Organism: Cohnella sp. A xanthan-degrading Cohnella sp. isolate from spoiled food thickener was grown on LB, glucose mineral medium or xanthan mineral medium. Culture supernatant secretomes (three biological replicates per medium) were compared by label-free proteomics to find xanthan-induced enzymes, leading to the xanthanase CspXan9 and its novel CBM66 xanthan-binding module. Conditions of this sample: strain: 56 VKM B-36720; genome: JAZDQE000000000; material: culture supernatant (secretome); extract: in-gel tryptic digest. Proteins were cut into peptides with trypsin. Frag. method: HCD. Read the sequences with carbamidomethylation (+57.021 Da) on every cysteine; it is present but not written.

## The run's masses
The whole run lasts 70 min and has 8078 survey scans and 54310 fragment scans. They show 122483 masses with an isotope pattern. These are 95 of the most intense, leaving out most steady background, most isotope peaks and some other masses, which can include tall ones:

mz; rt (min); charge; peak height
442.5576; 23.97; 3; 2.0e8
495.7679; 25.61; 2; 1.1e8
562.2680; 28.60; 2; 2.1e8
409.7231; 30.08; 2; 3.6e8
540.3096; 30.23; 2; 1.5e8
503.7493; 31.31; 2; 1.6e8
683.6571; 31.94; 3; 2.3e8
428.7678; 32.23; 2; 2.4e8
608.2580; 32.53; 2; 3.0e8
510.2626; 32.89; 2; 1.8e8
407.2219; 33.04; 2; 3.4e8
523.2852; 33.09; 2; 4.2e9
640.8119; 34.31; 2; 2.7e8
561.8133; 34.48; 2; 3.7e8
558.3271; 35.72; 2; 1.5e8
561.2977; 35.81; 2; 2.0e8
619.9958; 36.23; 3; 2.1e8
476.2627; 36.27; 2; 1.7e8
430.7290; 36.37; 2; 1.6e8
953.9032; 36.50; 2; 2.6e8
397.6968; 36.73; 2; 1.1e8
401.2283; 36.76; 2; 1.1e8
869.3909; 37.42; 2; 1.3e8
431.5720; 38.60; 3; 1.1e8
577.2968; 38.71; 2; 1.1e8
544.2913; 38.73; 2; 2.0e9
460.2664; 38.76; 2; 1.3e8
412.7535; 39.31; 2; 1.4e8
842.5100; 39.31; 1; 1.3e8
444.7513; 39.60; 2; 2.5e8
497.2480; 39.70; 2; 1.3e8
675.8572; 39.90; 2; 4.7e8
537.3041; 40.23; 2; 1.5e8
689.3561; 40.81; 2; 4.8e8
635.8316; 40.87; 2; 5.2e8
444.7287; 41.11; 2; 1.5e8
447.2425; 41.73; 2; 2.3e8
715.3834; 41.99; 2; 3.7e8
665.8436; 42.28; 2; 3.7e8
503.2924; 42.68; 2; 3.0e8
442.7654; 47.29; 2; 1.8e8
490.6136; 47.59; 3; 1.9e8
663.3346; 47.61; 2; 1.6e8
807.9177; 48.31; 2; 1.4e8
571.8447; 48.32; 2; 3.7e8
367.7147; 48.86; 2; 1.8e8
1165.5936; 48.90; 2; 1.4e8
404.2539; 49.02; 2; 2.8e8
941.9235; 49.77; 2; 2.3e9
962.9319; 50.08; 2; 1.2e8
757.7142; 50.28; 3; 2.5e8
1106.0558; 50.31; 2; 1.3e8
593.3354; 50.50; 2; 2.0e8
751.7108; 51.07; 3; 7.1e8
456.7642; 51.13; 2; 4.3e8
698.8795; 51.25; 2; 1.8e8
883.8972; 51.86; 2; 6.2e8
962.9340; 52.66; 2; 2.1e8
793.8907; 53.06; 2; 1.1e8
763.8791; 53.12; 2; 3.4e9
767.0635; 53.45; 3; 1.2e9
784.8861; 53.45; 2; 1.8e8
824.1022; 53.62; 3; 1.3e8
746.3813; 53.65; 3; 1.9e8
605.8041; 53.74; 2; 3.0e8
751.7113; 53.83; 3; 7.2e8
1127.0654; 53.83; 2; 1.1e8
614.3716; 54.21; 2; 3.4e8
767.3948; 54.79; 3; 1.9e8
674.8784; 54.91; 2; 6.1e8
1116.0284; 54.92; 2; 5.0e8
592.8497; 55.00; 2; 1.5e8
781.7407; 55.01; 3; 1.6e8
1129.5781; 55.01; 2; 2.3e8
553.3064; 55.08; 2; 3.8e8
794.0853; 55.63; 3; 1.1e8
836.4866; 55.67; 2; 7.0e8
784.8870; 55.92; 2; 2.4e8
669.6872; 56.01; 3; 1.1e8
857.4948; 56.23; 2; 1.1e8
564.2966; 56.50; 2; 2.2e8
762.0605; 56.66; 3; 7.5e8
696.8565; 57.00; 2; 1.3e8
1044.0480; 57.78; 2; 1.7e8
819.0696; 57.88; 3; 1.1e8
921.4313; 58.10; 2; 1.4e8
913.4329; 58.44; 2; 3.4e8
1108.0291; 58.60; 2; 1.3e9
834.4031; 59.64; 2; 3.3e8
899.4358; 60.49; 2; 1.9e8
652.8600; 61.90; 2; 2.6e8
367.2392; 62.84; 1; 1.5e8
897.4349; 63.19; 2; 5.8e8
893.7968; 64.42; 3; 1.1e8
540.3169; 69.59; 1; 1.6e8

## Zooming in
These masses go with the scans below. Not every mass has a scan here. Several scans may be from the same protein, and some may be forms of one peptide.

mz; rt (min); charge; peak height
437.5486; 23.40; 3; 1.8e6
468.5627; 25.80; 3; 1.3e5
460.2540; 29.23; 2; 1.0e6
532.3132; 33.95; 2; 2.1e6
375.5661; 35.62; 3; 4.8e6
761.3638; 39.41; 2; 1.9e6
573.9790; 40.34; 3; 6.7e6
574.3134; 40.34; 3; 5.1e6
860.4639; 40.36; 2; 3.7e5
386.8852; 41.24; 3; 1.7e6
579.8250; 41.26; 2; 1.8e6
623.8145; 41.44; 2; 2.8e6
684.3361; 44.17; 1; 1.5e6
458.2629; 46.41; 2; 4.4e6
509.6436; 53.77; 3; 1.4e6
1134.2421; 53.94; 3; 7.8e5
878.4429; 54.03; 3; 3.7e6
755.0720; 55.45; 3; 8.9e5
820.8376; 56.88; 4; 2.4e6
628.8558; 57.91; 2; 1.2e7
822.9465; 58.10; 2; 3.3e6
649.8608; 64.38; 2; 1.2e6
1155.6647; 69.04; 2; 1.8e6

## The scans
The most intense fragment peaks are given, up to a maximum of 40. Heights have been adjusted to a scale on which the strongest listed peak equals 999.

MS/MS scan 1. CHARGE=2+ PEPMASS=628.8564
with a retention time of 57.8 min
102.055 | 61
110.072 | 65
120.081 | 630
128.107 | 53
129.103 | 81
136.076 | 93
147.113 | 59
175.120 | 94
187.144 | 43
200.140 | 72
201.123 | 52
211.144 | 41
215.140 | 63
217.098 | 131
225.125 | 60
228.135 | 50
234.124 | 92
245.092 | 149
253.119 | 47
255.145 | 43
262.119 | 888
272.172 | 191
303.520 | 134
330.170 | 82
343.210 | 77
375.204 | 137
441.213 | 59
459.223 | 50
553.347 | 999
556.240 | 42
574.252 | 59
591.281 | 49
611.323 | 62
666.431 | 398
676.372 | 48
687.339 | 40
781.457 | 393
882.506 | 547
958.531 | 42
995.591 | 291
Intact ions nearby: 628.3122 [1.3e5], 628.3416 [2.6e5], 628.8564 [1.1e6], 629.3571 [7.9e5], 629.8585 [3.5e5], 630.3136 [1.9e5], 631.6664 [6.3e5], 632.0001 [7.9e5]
Identified fragments:
y(1) +R 175.120
y(2) +P 272.172
y(3) +A 343.210
y(5) +PL 553.347
y(6) +I 666.431
y(7) +D 781.457
y(8) +T 882.506
y(9) +L 995.591
b(2) +FN 262.119
b(3) +L 375.204
b(5) +TD 591.281
y(2)-NH3 255.145
b(2)-NH3 245.092
b(4)-NH3 459.223
b(5)-NH3 574.252
b(6)-NH3 687.339
a(2) 234.124
internal-LT-CO 187.144
internal-NL-CO 200.140
internal-IP 211.144
internal-LT 215.140
internal-NL 228.135
internal-LTD 330.170
F immonium 120.081
Potential peptides:
#1 FNLTDIPLAPR [99%]

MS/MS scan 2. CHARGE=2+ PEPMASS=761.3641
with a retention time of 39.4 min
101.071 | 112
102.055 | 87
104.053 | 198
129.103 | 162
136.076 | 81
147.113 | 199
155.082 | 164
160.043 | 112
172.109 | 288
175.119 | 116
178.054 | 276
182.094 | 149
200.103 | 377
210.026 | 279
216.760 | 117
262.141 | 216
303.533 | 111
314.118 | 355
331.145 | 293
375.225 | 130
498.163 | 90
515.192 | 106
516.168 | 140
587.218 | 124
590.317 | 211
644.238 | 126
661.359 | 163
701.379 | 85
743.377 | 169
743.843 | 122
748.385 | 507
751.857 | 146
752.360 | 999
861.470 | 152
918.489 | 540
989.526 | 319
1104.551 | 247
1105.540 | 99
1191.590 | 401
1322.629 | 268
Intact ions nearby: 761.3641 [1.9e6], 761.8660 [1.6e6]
Identified fragments:
y(1) +K 147.113
y(2) +D 262.141
y(3) +I 375.225
y(5) +SQ 590.317
y(6) +A 661.359
y(7) +S 748.385
y(8) +L 861.470
y(9) +G 918.489
y(10) +A 989.526
y(11) +D 1104.551
y(12) +S 1191.590
y(13) +M 1322.629
b(2) +QA 200.103
b(3) +M 331.145
y(1)-H2O 129.103
b(2)-H2O 182.094
b(3)-NH3 314.118
b(5)-H2O 515.192
b(6)-NH3 587.218
b(7)-NH3 644.238
a(1) 101.071
a(2) 172.109
precursor-H2O^2+ 752.360
M immonium 104.053
Potential peptides:
#1 QAMSDAGLSASQIDK [99%]

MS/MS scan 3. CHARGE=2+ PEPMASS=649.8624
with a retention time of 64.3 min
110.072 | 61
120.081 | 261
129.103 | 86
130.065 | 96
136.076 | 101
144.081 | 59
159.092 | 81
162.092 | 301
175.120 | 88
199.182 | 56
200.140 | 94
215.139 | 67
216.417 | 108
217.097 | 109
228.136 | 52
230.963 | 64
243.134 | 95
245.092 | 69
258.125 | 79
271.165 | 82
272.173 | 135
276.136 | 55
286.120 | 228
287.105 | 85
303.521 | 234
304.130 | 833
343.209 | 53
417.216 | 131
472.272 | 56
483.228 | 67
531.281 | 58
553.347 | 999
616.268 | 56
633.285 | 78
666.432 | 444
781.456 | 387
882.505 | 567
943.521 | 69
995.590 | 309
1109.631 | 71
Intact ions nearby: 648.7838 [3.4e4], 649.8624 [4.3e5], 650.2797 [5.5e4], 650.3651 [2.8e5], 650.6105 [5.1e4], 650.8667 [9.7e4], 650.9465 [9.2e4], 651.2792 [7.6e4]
Compared with scan 1, the neutral mass is about 42.01 Da heavier. Recurring here: that scan's y(1), y(2), y(3), y(5), y(6), y(7), y(8) and y(9). Moved by the same mass: that scan's b(2) to 304.130, b(3) to 417.216, b(5) to 633.285.
Identified fragments:
y(1) +R 175.120
y(2) +P 272.173
y(3) +A 343.209
y(5) +PL 553.347
y(6) +I 666.432
y(7) +D 781.456
y(8) +T 882.505
y(9) +L 995.590
y(10) +N 1109.631
b(2) +[+42.0106]-FN 304.130
b(3) +L 417.216
b(5) +TD 633.285
b(2)-H2O 286.120
b(2)-NH3 287.105
b(5)-NH3 616.268
a(1) 162.092
a(2) 276.136
internal-NL-CO 200.140
internal-LT 215.139
internal-NL 228.136
F immonium 120.081
Potential peptides:
#1 [+42.0106]-FNLTDIPLAPR [85%]
#2 other [15%]

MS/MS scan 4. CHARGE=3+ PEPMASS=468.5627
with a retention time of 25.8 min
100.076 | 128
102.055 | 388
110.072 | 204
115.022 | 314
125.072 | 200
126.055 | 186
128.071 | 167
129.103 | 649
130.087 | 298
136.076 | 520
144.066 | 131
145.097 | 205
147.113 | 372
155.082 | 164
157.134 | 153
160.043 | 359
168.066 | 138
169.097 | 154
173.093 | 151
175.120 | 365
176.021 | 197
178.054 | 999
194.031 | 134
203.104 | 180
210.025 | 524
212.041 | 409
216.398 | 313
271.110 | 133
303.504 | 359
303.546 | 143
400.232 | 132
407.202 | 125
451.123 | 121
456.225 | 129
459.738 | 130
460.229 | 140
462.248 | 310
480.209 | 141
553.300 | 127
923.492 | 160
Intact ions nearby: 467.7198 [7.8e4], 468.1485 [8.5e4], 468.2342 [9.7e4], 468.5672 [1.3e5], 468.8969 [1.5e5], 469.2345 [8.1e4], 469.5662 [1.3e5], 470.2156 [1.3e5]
Identified fragments:
y(1) +K 147.113
y(1)-H2O 129.103
y(1)-NH3 130.087
a(1) 102.055
a(2) 203.104
Potential peptides:
#1 ETFEKFSTDTAK [25%]
#2 TTGDMFSVYLNR [15%]
#3 other [60%]
The evidence is split between these peptides.

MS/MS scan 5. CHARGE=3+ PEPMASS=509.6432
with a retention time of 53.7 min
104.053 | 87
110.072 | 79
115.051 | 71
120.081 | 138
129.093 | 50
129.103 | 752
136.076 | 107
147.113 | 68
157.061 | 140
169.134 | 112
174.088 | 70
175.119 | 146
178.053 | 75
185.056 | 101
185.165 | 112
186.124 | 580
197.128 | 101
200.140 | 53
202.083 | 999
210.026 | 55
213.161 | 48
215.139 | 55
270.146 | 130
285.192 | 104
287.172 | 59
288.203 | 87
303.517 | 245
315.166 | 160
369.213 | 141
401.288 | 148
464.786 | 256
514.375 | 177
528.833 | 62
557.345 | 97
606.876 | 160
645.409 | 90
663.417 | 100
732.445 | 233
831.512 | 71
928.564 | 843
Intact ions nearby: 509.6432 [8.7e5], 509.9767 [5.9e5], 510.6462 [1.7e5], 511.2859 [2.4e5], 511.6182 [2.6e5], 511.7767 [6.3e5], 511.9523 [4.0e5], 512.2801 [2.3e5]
Identified fragments:
y(1) +R 175.119
y(2) +L 288.203
y(3) +L 401.288
y(4) +L 514.375
y(6) +AM[+15.9949] 732.445
y(7) +V 831.512
y(8) +P 928.564
y(8)^2+ 464.786
y(9)^2+ +K 528.833
y(10)^2+ +G 557.345
y(11)^2+ +V 606.876
y(12)^2+ +I 663.417
b(2) +SN 202.083
b(3) +I 315.166
b(2)-NH3 185.056
a(2) 174.088
a(3) 287.172
internal-PV-CO 169.134
internal-IV-CO 185.165
internal-GK 186.124
internal-PV 197.128
internal-IV 213.161
internal-VGK 285.192
M immonium 104.053
Potential peptides:
#1 SNIVGKPVAM[+15.9949]LLLR [99%]

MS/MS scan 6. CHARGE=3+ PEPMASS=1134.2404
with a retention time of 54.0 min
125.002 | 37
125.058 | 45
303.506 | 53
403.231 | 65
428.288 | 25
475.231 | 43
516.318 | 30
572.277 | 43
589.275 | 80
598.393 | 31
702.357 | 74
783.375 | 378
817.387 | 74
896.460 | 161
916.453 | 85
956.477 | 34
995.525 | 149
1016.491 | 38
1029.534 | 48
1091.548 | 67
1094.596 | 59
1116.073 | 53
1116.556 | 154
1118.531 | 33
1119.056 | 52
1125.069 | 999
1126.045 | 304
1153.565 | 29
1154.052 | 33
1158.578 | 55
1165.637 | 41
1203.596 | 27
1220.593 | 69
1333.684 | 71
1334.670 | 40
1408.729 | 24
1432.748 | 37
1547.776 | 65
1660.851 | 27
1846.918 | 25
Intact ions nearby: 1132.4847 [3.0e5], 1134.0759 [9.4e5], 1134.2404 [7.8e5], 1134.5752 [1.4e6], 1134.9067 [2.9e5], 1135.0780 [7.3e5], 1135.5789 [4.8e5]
Identified fragments:
y(4) 475.231
y(5) +P 572.277
y(7) +PN 783.375
y(8) +I 896.460
y(9) +V 995.525
y(10) +V 1094.596
y(11) +A 1165.637
y(14) +GGE 1408.729
b(4) 428.288
b(6) +GI 598.393
b(22)^2+ 1118.531
b(23)^2+ +A 1154.052
b(24)^2+ +V 1203.596
y(13)-H2O 1333.684
y(13)-NH3 1334.670
b(18)-NH3 1846.918
b(20)-H2O^2+ 1016.491
b(31)-H2O^2+ 1547.776
Potential peptides:
#1 SKVIGIDLGTTN[+0.9840]SCVAVM[+15.9949]EGGEAVVIPNPEGNR [50%]
#2 SKVIGIDLGTTNSCVAVM[+15.9949]EGGEAVVIPNPEGNR selected as M+1 [40%]
The extra dalton could be deamidation or an isotope peak.

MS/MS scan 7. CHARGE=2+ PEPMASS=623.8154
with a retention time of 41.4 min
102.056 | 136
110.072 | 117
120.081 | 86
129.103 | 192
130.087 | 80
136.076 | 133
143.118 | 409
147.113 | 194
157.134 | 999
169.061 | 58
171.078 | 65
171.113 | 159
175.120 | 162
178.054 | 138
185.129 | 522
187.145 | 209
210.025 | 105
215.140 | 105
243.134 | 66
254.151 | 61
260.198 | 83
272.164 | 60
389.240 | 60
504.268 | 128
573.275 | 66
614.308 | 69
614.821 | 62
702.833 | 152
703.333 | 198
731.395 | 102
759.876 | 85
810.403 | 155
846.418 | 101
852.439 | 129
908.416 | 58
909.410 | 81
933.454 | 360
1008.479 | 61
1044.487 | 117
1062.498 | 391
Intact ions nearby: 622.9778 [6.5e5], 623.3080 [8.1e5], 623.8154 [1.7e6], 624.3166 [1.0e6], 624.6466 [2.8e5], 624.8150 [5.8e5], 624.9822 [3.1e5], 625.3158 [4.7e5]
Identified fragments:
y(1) +K 147.113
y(2) +I 260.198
y(3) +E 389.240
y(4) +D 504.268
y(6) +NL 731.395
y(7) +D 846.418
y(8) +S 933.454
y(9) +E 1062.498
b(2) +AL 185.129
y(1)-H2O 129.103
y(1)-NH3 130.087
y(9)-H2O 1044.487
a(2) 157.134
internal-LE-CO 215.140
internal-LE 243.134
E immonium 102.056
Potential peptides:
#1 ALESDNLDEIK [99%]

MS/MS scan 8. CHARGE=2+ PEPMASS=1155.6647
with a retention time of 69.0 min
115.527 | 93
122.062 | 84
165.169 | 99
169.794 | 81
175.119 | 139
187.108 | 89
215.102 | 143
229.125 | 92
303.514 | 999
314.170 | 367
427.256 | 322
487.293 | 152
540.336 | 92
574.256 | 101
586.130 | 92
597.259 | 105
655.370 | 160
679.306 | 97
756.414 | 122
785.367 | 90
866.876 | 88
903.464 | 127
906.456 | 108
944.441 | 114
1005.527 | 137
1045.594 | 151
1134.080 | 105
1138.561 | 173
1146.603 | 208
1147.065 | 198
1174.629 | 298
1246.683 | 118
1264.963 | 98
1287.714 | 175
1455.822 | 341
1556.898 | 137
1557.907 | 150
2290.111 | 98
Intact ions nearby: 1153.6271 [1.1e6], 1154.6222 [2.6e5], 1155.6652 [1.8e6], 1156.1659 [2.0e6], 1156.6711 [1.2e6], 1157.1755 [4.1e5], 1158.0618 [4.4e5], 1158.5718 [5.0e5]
Identified fragments:
y(11) 1045.594
y(15) 1455.822
y(16) +T 1556.898
b(2) +DV 215.102
b(3) +V 314.170
b(4) +L 427.256
b(5) +L 540.336
b(6) +D 655.370
a(2) 187.108
y(16) isotope 1557.907
Potential peptides:
#1 DVVLLDVTPLSLGIETAGGVLTK [90%]

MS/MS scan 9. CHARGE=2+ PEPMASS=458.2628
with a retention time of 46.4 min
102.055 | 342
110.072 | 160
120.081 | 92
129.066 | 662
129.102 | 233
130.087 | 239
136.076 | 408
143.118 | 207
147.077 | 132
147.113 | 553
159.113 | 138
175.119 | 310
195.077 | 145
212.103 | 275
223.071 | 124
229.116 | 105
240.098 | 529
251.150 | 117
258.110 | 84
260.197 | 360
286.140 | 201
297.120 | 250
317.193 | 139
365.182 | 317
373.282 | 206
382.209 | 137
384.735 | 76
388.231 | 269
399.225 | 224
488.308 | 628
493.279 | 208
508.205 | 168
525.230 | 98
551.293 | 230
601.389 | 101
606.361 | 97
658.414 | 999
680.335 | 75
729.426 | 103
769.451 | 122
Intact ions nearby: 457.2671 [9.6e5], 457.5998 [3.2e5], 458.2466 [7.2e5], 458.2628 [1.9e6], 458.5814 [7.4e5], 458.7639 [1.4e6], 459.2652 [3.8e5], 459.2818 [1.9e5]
Identified fragments:
y(1) +K 147.113
y(2) +L 260.197
y(3) +L 373.282
y(4) +D 488.308
y(5) +I 601.389
y(6) +G 658.414
b(2) +EQ 258.110
y(1)-H2O 129.102
y(1)-NH3 130.087
y(7)-NH3 769.451
y(7)-H2O^2+ 384.735
b(2)-H2O 240.098
b(3)-H2O 297.120
b(5)-H2O 525.230
a(1) 102.055
internal-ID 229.116
internal-GID 286.140
internal-GIDL 399.225
Potential peptides:
#1 EQGIDLLK [98%]

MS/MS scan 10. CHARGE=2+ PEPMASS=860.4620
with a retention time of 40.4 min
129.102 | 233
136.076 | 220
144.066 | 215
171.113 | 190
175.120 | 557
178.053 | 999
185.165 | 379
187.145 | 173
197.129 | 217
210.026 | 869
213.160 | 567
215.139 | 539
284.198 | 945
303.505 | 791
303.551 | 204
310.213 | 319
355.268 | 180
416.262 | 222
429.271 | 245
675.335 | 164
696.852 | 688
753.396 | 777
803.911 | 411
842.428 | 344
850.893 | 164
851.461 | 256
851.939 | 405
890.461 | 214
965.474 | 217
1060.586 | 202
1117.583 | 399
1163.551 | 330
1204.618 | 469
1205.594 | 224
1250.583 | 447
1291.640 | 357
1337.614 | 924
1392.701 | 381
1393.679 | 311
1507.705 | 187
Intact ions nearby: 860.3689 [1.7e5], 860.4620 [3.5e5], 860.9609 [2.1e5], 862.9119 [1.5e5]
Identified fragments:
y(1) +R 175.120
y(5) 675.335
y(7) +SK 890.461
y(10) +GGL 1117.583
y(11) +S 1204.618
y(12) +S 1291.640
y(13) +T 1392.701
y(13)^2+ 696.852
y(14)^2+ +I 753.396
y(15)^2+ +T 803.911
b(2) +IT 215.139
b(4) +IT 429.271
b(2)-H2O 197.129
b(3)-H2O 310.213
a(2) 187.145
precursor-H2O^2+ 851.461
precursor-NH3^2+ 851.939
internal-GL 171.113
Potential peptides:
#1 ITITSSGGLSKEEIER [99%]

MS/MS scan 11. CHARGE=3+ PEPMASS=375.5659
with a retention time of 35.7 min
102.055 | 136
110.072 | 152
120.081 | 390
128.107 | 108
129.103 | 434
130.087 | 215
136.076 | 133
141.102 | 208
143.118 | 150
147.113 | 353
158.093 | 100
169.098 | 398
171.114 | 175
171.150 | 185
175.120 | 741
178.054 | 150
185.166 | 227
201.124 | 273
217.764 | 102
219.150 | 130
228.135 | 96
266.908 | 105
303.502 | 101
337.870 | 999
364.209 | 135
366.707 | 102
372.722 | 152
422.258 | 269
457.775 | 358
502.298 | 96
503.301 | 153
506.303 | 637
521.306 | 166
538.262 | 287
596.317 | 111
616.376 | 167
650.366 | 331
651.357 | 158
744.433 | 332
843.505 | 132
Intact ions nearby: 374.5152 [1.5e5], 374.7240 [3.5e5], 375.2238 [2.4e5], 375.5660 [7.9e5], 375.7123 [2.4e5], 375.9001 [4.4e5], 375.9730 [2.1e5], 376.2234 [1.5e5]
Identified fragments:
y(1) +R 175.120
y(5) 616.376
y(6) +Q 744.433
y(6)^2+ 372.722
y(7) +V 843.505
y(7)^2+ 422.258
y(8)^2+ +A 457.775
y(9)^2+ +P 506.303
y(9)^3+ 337.870
y(1)-NH3 158.093
y(6)-NH3^2+ 364.209
E immonium 102.055
Potential peptides:
#1 IPAVQEAIKR [99%]

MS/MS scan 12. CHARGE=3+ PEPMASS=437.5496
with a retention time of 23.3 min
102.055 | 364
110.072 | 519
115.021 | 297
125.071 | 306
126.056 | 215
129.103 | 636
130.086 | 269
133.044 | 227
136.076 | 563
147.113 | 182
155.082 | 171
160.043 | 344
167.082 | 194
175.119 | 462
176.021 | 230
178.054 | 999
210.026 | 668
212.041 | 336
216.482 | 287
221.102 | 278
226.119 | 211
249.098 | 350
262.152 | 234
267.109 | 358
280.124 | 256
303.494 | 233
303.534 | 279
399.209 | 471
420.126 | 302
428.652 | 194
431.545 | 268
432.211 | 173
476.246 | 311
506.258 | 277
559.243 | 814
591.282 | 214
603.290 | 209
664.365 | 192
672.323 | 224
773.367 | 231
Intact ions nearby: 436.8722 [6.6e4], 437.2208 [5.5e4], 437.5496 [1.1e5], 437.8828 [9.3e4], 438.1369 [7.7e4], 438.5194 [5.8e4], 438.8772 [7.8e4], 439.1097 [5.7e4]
Identified fragments:
y(1) +R 175.119
y(2) +S 262.152
y(3) +H 399.209
y(4) +C 559.243
y(4)^2+ 280.124
y(5) +I 672.323
y(6) +T 773.367
b(2) +EH 267.109
b(2)-H2O 249.098
a(1) 102.055
precursor-H2O^3+ 431.545
H immonium 110.072
C(cam) immonium 133.044
Potential peptides:
#1 EHATVTICHSR [99%]

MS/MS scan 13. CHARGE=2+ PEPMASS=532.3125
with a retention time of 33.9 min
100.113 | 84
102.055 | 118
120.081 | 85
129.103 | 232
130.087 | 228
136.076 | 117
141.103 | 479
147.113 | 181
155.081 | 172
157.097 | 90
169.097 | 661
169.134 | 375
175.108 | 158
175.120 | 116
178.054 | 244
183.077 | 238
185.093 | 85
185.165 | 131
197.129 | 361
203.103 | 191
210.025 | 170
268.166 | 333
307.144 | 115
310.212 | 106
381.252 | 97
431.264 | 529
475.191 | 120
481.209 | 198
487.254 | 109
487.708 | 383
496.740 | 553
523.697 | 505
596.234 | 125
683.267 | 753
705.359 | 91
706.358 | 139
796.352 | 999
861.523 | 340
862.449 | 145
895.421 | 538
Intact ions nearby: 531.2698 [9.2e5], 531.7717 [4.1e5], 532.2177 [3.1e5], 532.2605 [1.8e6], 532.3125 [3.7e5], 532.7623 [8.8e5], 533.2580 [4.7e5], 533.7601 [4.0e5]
Identified fragments:
y(1) +K 147.113
y(8) 861.523
y(8)^2+ 431.264
b(2) +TT 203.103
y(1)-H2O 129.103
y(1)-NH3 130.087
b(2)-H2O 185.093
a(2) 175.108
F immonium 120.081
Potential peptides:
#1 TTPSVVGFKK [60%]
#2 other [40%]

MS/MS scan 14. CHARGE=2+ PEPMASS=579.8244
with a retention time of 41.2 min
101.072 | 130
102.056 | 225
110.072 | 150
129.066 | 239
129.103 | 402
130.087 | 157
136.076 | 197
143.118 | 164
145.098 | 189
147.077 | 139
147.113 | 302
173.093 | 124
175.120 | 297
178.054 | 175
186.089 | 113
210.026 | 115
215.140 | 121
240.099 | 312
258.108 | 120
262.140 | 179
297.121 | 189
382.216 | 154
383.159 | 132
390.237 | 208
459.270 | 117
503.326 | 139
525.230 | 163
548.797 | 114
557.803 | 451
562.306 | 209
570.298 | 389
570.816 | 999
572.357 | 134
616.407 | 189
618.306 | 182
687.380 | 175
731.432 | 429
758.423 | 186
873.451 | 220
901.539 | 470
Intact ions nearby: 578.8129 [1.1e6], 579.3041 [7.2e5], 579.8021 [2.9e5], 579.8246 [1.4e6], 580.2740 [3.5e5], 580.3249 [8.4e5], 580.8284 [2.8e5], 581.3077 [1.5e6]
Compared with scan 9, this peptide measures about 243.12 Da heavier. The peaks in common include that scan's b(2) and y(1). Shifted by that mass: that scan's y(2) to 503.326 (y(4) here), y(3) to 616.407 (y(5) here), y(4) to 731.432 (y(6) here), y(6) to 901.539 (y(8) here).
Identified fragments:
y(1) +K 147.113
y(2) +D 262.140
y(3) +K 390.237
y(4) +L 503.326
y(5) +L 616.407
y(6) +D 731.432
y(8) +GI 901.539
b(2) +EQ 258.108
y(1)-H2O 129.103
y(1)-NH3 130.087
b(2)-H2O 240.099
b(3)-H2O 297.121
b(5)-H2O 525.230
a(1) 102.056
precursor-H2O^2+ 570.816
Q immonium 101.072
Potential peptides:
#1 EQGIDLLKDK [99%]
Likely also present: QGVDADINGLR, 2+, precursor 579.30. Ions: y(1) 175.120, b(2) 186.089, y(4) 459.270, y(5) 572.357, y(6) 687.380, y(7) 758.423, y(8) 873.451

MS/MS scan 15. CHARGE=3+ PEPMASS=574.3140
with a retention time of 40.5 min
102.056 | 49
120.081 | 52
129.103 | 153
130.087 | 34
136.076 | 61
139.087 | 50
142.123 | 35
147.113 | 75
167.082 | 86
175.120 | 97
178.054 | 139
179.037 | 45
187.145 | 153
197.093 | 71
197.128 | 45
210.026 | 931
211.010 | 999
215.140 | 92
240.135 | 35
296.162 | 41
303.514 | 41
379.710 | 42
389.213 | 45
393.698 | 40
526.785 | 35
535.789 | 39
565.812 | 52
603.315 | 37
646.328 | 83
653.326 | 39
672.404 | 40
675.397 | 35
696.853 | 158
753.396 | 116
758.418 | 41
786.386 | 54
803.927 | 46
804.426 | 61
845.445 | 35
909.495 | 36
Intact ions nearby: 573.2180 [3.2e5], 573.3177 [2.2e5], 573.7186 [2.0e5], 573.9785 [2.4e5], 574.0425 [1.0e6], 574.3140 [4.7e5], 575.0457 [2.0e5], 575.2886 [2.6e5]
Identified fragments:
y(1) +R 175.120
y(12)^2+ 646.328
y(13)^2+ +T 696.853
y(14)^2+ +I 753.396
y(15)^2+ +T 803.927
b(2) +IT 215.140
b(2)-H2O 197.128
a(2) 187.145
E immonium 102.056
y(15)^2+ isotope 804.426
Potential peptides:
#1 ITITSSGGLSKEEIER selected as M+1 [90%]

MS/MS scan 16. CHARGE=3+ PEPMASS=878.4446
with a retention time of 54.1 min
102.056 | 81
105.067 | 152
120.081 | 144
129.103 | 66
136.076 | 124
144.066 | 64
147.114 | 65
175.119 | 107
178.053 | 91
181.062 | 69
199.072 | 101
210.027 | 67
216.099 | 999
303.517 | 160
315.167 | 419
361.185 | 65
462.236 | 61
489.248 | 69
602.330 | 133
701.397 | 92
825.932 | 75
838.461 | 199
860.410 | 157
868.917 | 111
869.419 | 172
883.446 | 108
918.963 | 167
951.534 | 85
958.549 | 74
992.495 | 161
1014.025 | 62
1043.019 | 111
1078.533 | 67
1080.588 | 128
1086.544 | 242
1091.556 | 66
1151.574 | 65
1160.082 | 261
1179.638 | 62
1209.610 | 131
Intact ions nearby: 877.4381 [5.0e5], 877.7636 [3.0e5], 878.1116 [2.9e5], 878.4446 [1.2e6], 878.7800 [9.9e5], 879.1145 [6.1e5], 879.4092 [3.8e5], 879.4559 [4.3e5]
Identified fragments:
y(1) +R 175.119
y(3) +GE 361.185
y(4) +Q 489.248
y(5) +L 602.330
y(6) +V 701.397
y(7) +H 838.461
y(8) +I 951.534
y(9) +E 1080.588
y(10) +V 1179.638
y(14)^2+ 825.932
y(15)^2+ +D 883.446
y(16)^2+ +A 918.963
y(17)^2+ +F 992.495
y(18)^2+ +T 1043.019
y(19)^2+ +S 1086.544
y(20)^2+ +F 1160.082
y(21)^2+ +V 1209.610
b(2) +SQ 216.099
b(3) +V 315.167
b(4) +F 462.236
y(20)-NH3^2+ 1151.574
b(2)-NH3 199.072
E immonium 102.056
F immonium 120.081
Potential peptides:
#1 SQVFSTFADNQTQVEIHVLQGER [99%]

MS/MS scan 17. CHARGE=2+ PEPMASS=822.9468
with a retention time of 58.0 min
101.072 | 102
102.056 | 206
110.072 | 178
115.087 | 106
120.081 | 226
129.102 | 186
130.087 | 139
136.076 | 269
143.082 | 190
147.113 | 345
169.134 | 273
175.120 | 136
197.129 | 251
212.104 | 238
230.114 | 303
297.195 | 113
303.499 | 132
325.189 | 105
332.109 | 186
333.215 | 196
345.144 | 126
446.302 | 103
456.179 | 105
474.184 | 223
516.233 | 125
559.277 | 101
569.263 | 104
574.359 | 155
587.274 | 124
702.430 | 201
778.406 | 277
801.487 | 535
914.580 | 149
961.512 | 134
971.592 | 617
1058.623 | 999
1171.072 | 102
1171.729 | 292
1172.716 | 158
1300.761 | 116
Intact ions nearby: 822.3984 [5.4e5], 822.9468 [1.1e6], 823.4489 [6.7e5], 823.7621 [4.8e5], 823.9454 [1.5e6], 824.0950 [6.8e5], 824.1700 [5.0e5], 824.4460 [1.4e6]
Identified fragments:
y(1) +K 147.113
y(3) +SV 333.215
y(4) +L 446.302
y(5) +Q 574.359
y(7) +VQ 801.487
y(8) +I 914.580
y(9) +G 971.592
y(10) +S 1058.623
y(12) +EL 1300.761
b(2) +AA 143.082
b(3) +S 230.114
b(4) +D 345.144
b(5) +E 474.184
b(6) +L 587.274
y(1)-H2O 129.102
y(1)-NH3 130.087
b(3)-H2O 212.104
b(5)-H2O 456.179
b(6)-H2O 569.263
a(2) 115.087
a(6) 559.277
internal-SDE 332.109
Q immonium 101.072
E immonium 102.056
Potential peptides:
#1 AASDELSGIVQQLSVK [99%]

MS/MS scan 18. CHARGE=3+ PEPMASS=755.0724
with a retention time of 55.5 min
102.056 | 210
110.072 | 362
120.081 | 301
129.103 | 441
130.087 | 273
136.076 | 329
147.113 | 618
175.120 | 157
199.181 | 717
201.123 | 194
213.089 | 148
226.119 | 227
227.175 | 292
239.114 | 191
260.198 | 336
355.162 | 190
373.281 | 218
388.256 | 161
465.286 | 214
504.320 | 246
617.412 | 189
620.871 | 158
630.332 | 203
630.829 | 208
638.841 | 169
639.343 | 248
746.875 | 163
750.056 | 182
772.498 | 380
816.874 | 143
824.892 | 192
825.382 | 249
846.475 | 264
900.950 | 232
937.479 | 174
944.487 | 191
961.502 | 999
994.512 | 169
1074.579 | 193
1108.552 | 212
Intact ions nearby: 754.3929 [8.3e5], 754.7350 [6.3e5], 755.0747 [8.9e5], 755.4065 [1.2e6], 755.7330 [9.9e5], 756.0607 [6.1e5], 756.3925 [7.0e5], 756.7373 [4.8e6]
Identified fragments:
y(1) +K 147.113
y(3) +LQ 388.256
y(7) 772.498
b(15)^2+ 825.382
y(1)-H2O 129.103
y(1)-NH3 130.087
b(2)-H2O 213.089
b(15)-NH3^2+ 816.874
a(1) 102.056
Y immonium 136.076
Potential peptides:
#1 ETIED[+14.0157]KTYSAPEISAIILQK [15%]
#2 ETIE[+14.0157]DKTYSAPEISAIILQK [10%]
#3 ETIEDKTYSAPE[+14.0157]ISAIILQK [10%]
#4 M[+15.9949]MKELRENTAELAASAIQLK [5%]
#5 other [60%]

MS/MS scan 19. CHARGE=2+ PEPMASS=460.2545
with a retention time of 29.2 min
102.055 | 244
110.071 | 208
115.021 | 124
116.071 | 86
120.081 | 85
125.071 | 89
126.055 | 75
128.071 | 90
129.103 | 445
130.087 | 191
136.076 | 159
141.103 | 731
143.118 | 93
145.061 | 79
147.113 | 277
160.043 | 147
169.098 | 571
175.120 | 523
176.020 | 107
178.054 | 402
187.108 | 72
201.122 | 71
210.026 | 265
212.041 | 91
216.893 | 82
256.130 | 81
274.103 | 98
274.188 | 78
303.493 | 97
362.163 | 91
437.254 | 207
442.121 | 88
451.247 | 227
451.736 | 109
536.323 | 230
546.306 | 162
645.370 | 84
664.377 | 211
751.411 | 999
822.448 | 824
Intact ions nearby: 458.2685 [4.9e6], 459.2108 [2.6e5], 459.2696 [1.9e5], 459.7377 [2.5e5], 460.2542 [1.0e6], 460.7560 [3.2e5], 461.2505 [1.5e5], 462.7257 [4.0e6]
Identified fragments:
y(1) +R 175.120
y(2) +V 274.188
y(3) +Y 437.254
y(4) +V 536.323
y(5) +Q 664.377
y(6) +S 751.411
y(7) +A 822.448
b(2) +PA 169.098
b(3) +S 256.130
a(2) 141.103
precursor-H2O^2+ 451.247
Y immonium 136.076
Potential peptides:
#1 PASQVYVR [99%]

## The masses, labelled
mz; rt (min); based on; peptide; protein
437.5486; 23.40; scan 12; EHATVTICHSR; folD
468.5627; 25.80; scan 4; ETFEKFSTDTAK (only a guess); -
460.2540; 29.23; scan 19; PASQVYVR; folD
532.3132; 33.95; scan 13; TTPSVVGFKK (uncertain); dnaK, if the peptide is right
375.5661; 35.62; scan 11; IPAVQEAIKR; dnaK
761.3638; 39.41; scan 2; QAMSDAGLSASQIDK; dnaK
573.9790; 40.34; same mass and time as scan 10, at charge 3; ITITSSGGLSKEEIER; dnaK
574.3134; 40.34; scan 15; ITITSSGGLSKEEIER selected as M+1; dnaK
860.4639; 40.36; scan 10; ITITSSGGLSKEEIER; dnaK
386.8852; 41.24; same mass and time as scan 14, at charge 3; EQGIDLLKDK; dnaK
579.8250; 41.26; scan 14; EQGIDLLKDK; dnaK
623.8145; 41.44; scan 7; ALESDNLDEIK; dnaK
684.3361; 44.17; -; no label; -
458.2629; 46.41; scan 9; EQGIDLLK; dnaK
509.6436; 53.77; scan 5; SNIVGKPVAM[+15.9949]LLLR; a variant or close relative of folD
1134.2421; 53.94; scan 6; SKVIGIDLGTTN[+0.9840]SCVAVM[+15.9949]EGGEAVVIPNPEGNR (uncertain); dnaK
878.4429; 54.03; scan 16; SQVFSTFADNQTQVEIHVLQGER; dnaK
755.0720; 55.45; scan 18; ETIED[+14.0157]KTYSAPEISAIILQK (only a guess); a variant or close relative of dnaK, if the peptide is right
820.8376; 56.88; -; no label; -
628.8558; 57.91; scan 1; FNLTDIPLAPR; dnaK
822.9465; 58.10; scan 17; AASDELSGIVQQLSVK; dnaK
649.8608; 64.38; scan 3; [+42.0106]-FNLTDIPLAPR; dnaK
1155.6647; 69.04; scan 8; DVVLLDVTPLSLGIETAGGVLTK; dnaK

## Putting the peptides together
- Scans 1, 2, 3, 6, 7, 8, 9, 10, 11, 14, 15, 16 and 17: 11 peptides of Chaperone protein DnaK (dnaK, A0ABT6TL40, Cohnella hashimotonis). These scans cover residues 2-34, 218-227, 293-307, 317-326, 359-381, 394-416, 428-438, 470-485 and 546-572 of its 616 residues. Scans 13 and 18 may belong here too.
- Scans 5, 12 and 19: 3 peptides of Bifunctional protein FolD (folD, A0ABT6TEU3, Cohnella hashimotonis) or of its close relatives.